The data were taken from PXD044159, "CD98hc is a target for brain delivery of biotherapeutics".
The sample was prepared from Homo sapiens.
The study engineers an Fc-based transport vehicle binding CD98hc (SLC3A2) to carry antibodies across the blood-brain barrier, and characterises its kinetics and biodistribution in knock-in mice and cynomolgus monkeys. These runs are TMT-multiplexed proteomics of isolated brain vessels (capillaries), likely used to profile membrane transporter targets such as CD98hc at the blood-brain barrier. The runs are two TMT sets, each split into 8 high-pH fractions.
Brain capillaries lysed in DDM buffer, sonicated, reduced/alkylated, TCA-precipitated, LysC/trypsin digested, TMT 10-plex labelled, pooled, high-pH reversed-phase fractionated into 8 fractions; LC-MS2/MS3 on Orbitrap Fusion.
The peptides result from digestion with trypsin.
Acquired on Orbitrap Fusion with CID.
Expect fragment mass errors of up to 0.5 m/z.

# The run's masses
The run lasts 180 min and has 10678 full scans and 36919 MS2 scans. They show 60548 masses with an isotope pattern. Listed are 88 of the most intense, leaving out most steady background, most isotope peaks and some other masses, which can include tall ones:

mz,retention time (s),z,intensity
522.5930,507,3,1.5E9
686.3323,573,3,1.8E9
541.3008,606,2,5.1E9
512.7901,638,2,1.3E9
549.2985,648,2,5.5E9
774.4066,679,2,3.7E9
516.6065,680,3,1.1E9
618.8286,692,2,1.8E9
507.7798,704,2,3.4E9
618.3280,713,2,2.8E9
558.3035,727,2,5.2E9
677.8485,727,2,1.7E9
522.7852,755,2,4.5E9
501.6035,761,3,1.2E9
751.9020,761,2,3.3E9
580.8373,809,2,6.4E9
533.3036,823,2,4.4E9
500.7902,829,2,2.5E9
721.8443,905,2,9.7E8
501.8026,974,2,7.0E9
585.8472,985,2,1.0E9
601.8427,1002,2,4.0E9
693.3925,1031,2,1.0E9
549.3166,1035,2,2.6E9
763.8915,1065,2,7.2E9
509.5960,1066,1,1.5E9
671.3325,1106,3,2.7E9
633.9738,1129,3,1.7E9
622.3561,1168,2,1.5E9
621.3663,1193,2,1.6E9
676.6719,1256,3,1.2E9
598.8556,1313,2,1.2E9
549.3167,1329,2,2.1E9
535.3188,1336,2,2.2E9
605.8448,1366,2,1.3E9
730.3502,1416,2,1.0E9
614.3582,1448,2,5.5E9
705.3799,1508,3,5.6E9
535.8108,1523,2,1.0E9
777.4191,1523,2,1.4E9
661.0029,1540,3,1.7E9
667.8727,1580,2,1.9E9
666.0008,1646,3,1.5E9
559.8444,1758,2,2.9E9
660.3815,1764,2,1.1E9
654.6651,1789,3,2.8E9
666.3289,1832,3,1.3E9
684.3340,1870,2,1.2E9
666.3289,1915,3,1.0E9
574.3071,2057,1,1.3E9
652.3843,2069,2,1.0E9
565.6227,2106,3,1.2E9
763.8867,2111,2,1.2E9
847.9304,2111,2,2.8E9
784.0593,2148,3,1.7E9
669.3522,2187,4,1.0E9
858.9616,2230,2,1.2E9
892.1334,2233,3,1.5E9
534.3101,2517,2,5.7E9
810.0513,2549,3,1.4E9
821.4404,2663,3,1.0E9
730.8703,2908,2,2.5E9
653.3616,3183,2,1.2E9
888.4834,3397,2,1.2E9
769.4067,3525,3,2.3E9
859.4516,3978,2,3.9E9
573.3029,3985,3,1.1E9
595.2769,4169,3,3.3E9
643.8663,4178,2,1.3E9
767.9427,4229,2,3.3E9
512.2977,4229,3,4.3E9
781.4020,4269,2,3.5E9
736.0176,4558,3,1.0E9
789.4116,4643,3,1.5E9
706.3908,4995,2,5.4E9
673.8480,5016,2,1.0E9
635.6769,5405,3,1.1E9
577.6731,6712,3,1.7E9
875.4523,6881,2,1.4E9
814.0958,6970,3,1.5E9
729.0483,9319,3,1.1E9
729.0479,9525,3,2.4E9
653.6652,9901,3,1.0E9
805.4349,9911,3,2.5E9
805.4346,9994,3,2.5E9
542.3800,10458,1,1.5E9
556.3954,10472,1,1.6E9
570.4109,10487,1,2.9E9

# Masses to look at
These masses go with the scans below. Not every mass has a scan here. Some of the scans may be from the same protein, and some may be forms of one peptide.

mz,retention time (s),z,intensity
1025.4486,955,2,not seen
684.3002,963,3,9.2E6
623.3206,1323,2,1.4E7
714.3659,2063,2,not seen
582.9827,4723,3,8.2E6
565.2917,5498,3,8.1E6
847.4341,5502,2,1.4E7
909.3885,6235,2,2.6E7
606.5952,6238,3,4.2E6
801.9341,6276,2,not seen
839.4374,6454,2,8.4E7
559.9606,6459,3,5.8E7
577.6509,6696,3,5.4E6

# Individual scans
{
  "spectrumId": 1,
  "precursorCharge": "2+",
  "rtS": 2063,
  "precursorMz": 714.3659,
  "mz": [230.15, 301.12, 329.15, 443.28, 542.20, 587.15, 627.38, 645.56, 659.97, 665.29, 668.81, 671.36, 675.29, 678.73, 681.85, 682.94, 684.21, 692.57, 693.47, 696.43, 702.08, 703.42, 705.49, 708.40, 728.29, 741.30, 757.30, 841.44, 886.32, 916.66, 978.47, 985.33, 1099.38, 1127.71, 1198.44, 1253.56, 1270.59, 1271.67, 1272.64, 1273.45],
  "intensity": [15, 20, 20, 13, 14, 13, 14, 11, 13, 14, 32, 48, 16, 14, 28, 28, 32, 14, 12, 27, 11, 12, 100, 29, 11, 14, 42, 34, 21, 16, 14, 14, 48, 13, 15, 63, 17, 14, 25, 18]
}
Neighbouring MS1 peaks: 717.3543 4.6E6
Peak assignments: y4 (587.15); y6 +GI (757.30); y7 +E (886.32); y8 +V (985.33); y9 +N (1099.38); b1 +(+229.16)-V (329.15); b2 +N (443.28); b3 +V (542.20); b4 +E (671.36); b5 +G (728.29); b6 +I (841.44); b7 +H (978.47); b9 +C(+57.02)D (1253.56); b9^2 (627.38); a1 (301.12); precursor-H2O^2 (705.49)
Rank 1: (+229.16)-VNVEGIHC(+57.02)DR
Confidence: confident, 99%
Protein: Laminin subunit alpha-2 (LAMA2, P24043)

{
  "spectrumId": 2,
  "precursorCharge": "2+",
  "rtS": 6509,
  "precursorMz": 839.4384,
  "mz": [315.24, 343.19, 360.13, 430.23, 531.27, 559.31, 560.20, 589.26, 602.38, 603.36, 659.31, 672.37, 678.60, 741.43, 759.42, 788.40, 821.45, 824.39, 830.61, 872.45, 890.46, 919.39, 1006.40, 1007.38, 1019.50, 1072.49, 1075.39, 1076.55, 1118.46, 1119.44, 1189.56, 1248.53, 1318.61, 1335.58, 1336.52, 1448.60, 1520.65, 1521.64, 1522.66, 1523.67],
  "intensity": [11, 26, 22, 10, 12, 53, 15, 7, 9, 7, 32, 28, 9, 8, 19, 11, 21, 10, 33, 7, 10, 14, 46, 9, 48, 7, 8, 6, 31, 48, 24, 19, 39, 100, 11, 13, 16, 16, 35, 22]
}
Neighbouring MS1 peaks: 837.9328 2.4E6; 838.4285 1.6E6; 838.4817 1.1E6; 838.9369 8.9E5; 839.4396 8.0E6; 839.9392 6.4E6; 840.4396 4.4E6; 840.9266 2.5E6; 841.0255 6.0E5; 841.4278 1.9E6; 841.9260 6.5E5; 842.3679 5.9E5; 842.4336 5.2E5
Peak assignments: y3 +QGR (360.13); y5 +AE (560.20); y6 +V (659.31); y7 +E (788.40); y8 +M (919.39); y9 +S (1006.40); y10 +I (1119.44); y11 +E (1248.53); y12 +S (1335.58); b1 +(+229.16)-I (343.19); b2 +S (430.23); b3 +E (559.31); b4 +I (672.37); b5 +S (759.42); b6 +M (890.46); b7 +E (1019.50); b8 +V (1118.46); b9 +A (1189.56); b10 +E (1318.61); b5-H2O (741.43); b6-H2O (872.45); a1 (315.24); a3 (531.27); precursor-H2O^2 (830.61); y9 isotope (1007.38); y12 isotope (1336.52)
Rank 1: (+229.16)-ISEISMEVAEQGR
Confidence: confident, 99%
Protein: Laminin subunit alpha-2 (LAMA2, P24043)

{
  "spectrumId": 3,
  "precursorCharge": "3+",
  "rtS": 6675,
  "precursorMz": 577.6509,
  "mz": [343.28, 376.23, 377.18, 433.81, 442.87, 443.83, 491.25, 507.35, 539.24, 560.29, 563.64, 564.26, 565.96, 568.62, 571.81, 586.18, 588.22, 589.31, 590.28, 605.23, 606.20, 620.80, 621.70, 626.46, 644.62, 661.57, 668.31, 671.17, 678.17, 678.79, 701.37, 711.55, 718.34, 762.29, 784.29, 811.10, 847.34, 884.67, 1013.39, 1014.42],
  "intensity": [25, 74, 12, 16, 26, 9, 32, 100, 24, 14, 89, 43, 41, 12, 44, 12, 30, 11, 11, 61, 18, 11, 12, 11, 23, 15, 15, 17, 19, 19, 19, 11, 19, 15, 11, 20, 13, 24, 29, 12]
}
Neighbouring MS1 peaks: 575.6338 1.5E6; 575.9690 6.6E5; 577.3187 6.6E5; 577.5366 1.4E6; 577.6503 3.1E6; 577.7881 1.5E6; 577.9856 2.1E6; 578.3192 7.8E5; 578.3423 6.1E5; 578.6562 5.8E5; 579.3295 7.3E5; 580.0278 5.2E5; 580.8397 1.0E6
Peak assignments: y1 +K(+229.16) (376.23); y2 +D (491.25); y3 +N (605.23); y4 +L (718.34); y5 +E (847.34); b1 +(+229.16)-L (343.28); b4 +PPM (668.31); b6^2 +SE (442.87); b7 +E (1013.39); b7^2 (507.35); b8^2 +L (563.64); b9^2 +N (620.80); b10^2 +D (678.79); y3-NH3 (588.22); y4-NH3 (701.37); b6-H2O^2 (433.81); precursor-H2O^3 (571.81); y1 isotope (377.18); y3-NH3 isotope (589.31); y3 isotope (606.20); b7 isotope (1014.42)
Rank 1: (+229.16)-LPPMSEELNDK(+229.16)
Confidence: confident, 99%
Protein: Laminin subunit alpha-2 (LAMA2, P24043)

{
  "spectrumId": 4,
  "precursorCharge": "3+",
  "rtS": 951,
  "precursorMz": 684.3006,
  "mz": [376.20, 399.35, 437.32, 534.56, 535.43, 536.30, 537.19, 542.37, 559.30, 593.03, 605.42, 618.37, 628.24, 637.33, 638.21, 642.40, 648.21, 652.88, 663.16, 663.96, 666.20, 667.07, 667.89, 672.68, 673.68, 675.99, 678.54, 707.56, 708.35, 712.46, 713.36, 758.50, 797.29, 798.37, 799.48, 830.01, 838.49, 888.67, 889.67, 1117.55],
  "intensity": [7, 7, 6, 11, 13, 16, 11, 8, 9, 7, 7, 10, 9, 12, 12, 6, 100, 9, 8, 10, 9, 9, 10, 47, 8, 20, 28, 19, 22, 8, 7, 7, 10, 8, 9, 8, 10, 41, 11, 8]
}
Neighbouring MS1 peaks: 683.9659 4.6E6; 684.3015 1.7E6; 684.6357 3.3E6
Peak assignments: y1 +K(+229.16) (376.20); y2 +C(+57.02) (536.30); y4 +C(+57.02)T (797.29); y4^2 (399.35); y7^2 +TGQ (542.37); y9^2 +DQ (663.96); b7^2 (534.56); b9-H2O^2 (618.37); y3 or b3 (637.33); y10^2 or b10^2 (707.56)
Rank 1: (+229.16)-C(+57.02)SC(+57.02)SDQTGQC(+57.02)TC(+57.02)K(+229.16) with an M+1 precursor
Confidence: probable, 85%
Protein: Laminin subunit alpha-2 (LAMA2, P24043)

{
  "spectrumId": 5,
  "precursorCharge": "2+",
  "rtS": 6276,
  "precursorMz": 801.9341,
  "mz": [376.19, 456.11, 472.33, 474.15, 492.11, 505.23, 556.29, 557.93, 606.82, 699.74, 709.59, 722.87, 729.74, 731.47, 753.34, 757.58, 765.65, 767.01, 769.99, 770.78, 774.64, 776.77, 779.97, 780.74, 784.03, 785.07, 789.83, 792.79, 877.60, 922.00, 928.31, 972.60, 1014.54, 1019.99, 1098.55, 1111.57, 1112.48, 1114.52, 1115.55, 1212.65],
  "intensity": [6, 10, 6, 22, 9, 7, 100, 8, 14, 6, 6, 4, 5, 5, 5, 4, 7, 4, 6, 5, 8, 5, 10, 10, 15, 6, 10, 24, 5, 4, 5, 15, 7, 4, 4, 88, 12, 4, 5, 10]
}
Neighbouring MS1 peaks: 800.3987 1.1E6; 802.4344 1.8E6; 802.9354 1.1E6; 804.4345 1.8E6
Peak assignments: y1 +K(+229.16) (376.19); y2 +E (505.23); y4 +LI (731.47); y7 +PAD (1014.54); y8 +P (1111.57); y8^2 (556.29); y9 +T (1212.65); y9^2 (606.82); y11^2 +TM (722.87); b5 (492.11); b11 (1098.55); b5-H2O (474.15); precursor-H2O^2 (792.79); y8 isotope (1112.48)
Rank 1: GTTMTPPADLIEK(+229.16)
Confidence: confident, 99%
Protein: Laminin subunit alpha-2 (LAMA2, P24043)

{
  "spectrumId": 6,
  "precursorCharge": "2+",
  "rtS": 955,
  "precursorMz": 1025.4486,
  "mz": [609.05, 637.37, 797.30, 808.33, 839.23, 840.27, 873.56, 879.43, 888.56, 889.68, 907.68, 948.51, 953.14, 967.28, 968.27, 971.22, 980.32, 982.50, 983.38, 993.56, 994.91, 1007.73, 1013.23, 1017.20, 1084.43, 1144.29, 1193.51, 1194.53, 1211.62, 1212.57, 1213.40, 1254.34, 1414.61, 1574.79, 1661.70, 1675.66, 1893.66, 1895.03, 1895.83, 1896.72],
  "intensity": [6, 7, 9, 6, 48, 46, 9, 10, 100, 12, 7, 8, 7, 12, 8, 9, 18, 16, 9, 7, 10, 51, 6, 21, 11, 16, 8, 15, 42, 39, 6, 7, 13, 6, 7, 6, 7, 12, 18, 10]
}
Peak assignments: y3 +TC(+57.02)K(+229.16) (637.37); y4 +C(+57.02) (797.30); y6 +GQ (982.50); y8 +QT (1211.62); b5 (839.23); b6 +Q (967.28); y8-H2O (1193.51); y8-NH3 (1194.53); a3 (609.05); precursor-NH3^2 (1017.20); b6 isotope (968.27); y6 isotope (983.38); y8 isotope (1212.57)
Rank 1: (+229.16)-C(+57.02)SC(+57.02)SDQTGQC(+57.02)TC(+57.02)K(+229.16)
Confidence: probable, 90%
Protein: Laminin subunit alpha-2 (LAMA2, P24043)

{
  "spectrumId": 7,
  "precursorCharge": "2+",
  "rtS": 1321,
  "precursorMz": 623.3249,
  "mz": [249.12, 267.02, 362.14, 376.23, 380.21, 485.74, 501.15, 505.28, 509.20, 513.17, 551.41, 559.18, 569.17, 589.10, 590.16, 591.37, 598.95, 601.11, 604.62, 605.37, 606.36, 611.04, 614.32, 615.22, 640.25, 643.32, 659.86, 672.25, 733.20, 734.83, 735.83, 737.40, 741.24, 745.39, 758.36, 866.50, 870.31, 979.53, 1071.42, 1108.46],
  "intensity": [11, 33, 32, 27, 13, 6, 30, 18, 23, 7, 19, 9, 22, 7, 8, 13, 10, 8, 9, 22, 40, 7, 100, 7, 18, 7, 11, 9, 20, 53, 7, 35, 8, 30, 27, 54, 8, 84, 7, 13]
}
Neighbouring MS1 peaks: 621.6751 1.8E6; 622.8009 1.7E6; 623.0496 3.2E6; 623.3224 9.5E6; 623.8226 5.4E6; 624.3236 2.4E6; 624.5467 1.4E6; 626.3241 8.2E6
Peak assignments: y1 +K(+229.16) (376.23); y2 +E (505.28); y3 +T (606.36); y4 +M (737.40); y5 +E (866.50); y6 +I (979.53); y7 +E (1108.46); b2 +HE (267.02); b3 +I (380.21); b4 +E (509.20); b5 +M (640.25); b6 +T (741.24); b7 +E (870.31); b2-H2O (249.12); b3-H2O (362.14); precursor-H2O^2 (614.32)
Rank 1: HEIEMTEK(+229.16)
Confidence: probable, 90%
Protein: Laminin subunit alpha-2 (LAMA2, P24043)

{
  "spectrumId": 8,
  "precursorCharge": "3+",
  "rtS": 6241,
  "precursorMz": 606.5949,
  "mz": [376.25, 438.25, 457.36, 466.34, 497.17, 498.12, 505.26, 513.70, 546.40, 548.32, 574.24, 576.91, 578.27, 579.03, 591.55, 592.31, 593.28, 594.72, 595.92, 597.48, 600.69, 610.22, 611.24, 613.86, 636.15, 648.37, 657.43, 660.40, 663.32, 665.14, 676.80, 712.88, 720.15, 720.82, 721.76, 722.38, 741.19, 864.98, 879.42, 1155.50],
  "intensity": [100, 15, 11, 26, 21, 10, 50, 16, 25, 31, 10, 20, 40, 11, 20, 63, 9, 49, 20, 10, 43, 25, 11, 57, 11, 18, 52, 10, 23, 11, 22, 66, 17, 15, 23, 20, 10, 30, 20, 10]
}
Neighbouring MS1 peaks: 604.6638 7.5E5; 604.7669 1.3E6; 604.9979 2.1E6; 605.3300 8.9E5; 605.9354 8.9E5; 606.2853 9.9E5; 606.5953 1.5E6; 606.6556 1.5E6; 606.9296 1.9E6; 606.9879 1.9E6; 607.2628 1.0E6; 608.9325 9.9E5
Peak assignments: y4 (466.34); y6 +GL (636.15); b2 +(+229.16)-C(+57.02)D (505.26); b3 +C(+57.02) (665.14); b7^2 (548.32); b10^2 +SGL (676.80); b11^2 +S (720.82); b13^2 +C(+57.02)E (864.98); precursor-H2O^3 (600.69)
Rank 1: (+229.16)-C(+57.02)DC(+57.02)PLGYSGLSC(+57.02)EA
Confidence: probable, 90%
Protein: Laminin subunit alpha-2 (LAMA2, P24043)

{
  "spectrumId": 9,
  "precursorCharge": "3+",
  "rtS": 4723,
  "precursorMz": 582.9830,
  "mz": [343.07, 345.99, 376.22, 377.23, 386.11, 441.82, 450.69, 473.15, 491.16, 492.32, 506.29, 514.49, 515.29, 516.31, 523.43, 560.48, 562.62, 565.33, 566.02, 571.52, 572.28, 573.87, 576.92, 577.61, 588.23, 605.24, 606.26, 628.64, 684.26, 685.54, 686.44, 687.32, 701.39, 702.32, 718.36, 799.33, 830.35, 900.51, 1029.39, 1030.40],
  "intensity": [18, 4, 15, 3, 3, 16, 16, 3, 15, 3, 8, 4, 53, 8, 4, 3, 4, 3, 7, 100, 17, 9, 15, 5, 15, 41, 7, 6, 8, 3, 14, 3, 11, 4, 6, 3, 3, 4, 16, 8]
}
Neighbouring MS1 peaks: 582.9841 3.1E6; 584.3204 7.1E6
Compared with scan 3, this peptide measures about 16.00 Da heavier. Shared peaks include that scan's b1, y1, y2, y3 and y4. Moved by the same mass, divided by the ion's charge: scan 3's b4 to 684.26, b6^2 to 450.69, b7 to 1029.39, b7^2 to 515.29, b8^2 to 571.52.
Peak assignments: y1 +K(+229.16) (376.22); y2 +D (491.16); y3 +N (605.24); y4 +L (718.36); b1 +(+229.16)-L (343.07); b4 +PPM(+15.99) (684.26); b5^2 +S (386.11); b6 +E (900.51); b6^2 (450.69); b7 +E (1029.39); b7^2 (515.29); b8^2 +L (571.52); b9^2 +N (628.64); b10^2 +D (686.44); y2-H2O (473.15); y3-NH3 (588.23); y4-NH3 (701.39); y5-NH3 (830.35); b6-H2O^2 (441.82); b7-H2O^2 (506.29); precursor-H2O^3 (576.92); y2 isotope (492.32); y3 isotope (606.26); y4-NH3 isotope (702.32); b7 isotope (1030.40)
Rank 1: (+229.16)-LPPM(+15.99)SEELNDK(+229.16)
Confidence: confident, 99%
Protein: Laminin subunit alpha-2 (LAMA2, P24043)

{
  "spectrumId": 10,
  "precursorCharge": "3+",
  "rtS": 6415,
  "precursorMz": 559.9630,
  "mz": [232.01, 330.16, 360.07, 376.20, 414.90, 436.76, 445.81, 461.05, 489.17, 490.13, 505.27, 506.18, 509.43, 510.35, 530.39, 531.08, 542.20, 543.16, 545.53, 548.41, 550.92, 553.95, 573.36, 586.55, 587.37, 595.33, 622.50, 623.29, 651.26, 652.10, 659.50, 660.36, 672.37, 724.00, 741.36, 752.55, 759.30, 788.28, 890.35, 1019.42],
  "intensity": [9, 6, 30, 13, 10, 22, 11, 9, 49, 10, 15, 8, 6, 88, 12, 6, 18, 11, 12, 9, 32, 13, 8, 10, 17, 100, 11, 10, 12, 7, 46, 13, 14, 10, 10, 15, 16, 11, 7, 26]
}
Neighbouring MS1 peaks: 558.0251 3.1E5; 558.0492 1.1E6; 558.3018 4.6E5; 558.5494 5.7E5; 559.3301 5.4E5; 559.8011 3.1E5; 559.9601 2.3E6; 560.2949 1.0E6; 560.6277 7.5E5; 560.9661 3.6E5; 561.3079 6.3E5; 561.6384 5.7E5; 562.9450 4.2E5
The same neutral mass as scan 2, in a different charge state, but 2 min earlier. Recurring here: scan 2's b4, b5, b6, b7, y3 and y7.
Peak assignments: y2 +GR (232.01); y3 +Q (360.07); y4 +E (489.17); y6^2 +VA (330.16); y7 +E (788.28); b4 (672.37); b5 +S (759.30); b6 +M (890.35); b6^2 (445.81); b7 +E (1019.42); b7^2 (510.35); b9^2 +VA (595.33); b11^2 +EQ (724.00); b12^2 +G (752.55); y5-H2O (542.20); b5-H2O (741.36); b6-H2O^2 (436.76); b8-H2O^2 (550.92); precursor-H2O^3 (553.95); y4 isotope (490.13)
Rank 1: (+229.16)-ISEISMEVAEQGR
Confidence: confident, 99%
Protein: Laminin subunit alpha-2 (LAMA2, P24043)

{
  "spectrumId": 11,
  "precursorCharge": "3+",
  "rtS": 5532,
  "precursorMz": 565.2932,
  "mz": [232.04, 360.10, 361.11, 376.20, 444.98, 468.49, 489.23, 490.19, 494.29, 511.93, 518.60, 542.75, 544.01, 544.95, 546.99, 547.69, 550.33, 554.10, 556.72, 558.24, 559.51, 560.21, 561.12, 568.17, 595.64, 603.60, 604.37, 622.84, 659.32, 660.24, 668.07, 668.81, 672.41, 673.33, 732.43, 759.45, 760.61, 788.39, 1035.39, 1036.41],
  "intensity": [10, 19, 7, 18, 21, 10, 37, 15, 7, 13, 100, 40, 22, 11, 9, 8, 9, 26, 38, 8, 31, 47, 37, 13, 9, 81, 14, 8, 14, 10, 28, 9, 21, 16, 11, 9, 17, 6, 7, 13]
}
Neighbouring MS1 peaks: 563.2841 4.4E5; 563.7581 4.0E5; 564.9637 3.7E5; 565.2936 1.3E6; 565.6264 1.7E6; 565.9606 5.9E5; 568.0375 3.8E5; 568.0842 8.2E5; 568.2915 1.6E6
Against scan 10, the neutral mass is about 15.99 Da heavier. Shared peaks include that scan's b4, b5, y2, y3, y4 and y7. Moved by the same mass, divided by the ion's charge: scan 10's b7 to 1035.39, b7^2 to 518.60, b9^2 to 603.60, b12^2 to 760.61.
Peak assignments: y2 +GR (232.04); y3 +Q (360.10); y4 +E (489.23); y5 +A (560.21); y6 +V (659.32); y7 +E (788.39); y8^2 +M(+15.99) (468.49); y9^2 +S (511.93); b4 (672.41); b5 +S (759.45); b7 +M(+15.99)E (1035.39); b7^2 (518.60); b9^2 +VA (603.60); b10^2 +E (668.07); b12^2 +QG (760.61); y10^2 or b8^2 (568.17); y3 isotope (361.11); y4 isotope (490.19)
Rank 1: (+229.16)-ISEISM(+15.99)EVAEQGR
Confidence: confident, 99%
Protein: Laminin subunit alpha-2 (LAMA2, P24043)

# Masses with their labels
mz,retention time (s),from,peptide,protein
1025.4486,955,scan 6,(+229.16)-C(+57.02)SC(+57.02)SDQTGQC(+57.02)TC(+57.02)K(+229.16),LAMA2
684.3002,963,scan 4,(+229.16)-C(+57.02)SC(+57.02)SDQTGQC(+57.02)TC(+57.02)K(+229.16) with an M+1 precursor,LAMA2
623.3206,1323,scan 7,HEIEMTEK(+229.16),LAMA2
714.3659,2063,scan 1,(+229.16)-VNVEGIHC(+57.02)DR,LAMA2
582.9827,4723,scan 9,(+229.16)-LPPM(+15.99)SEELNDK(+229.16),LAMA2
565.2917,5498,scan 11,(+229.16)-ISEISM(+15.99)EVAEQGR,LAMA2
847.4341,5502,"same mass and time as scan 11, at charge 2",(+229.16)-ISEISM(+15.99)EVAEQGR,LAMA2
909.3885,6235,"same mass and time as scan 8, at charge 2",(+229.16)-C(+57.02)DC(+57.02)PLGYSGLSC(+57.02)EA,LAMA2
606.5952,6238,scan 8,(+229.16)-C(+57.02)DC(+57.02)PLGYSGLSC(+57.02)EA,LAMA2
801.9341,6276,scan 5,GTTMTPPADLIEK(+229.16),LAMA2
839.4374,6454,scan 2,(+229.16)-ISEISMEVAEQGR,LAMA2
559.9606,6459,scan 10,(+229.16)-ISEISMEVAEQGR,LAMA2
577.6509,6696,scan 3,(+229.16)-LPPMSEELNDK(+229.16),LAMA2

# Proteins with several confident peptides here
- Scans 1, 2, 3, 4, 5, 6, 7, 8, 9, 10 and 11: 7 peptides of Laminin subunit alpha-2 (LAMA2, P24043). These scans cover residues 1125-1147, 1302-1309, 1354-1393 and 1863-1873 of its 3122 residues.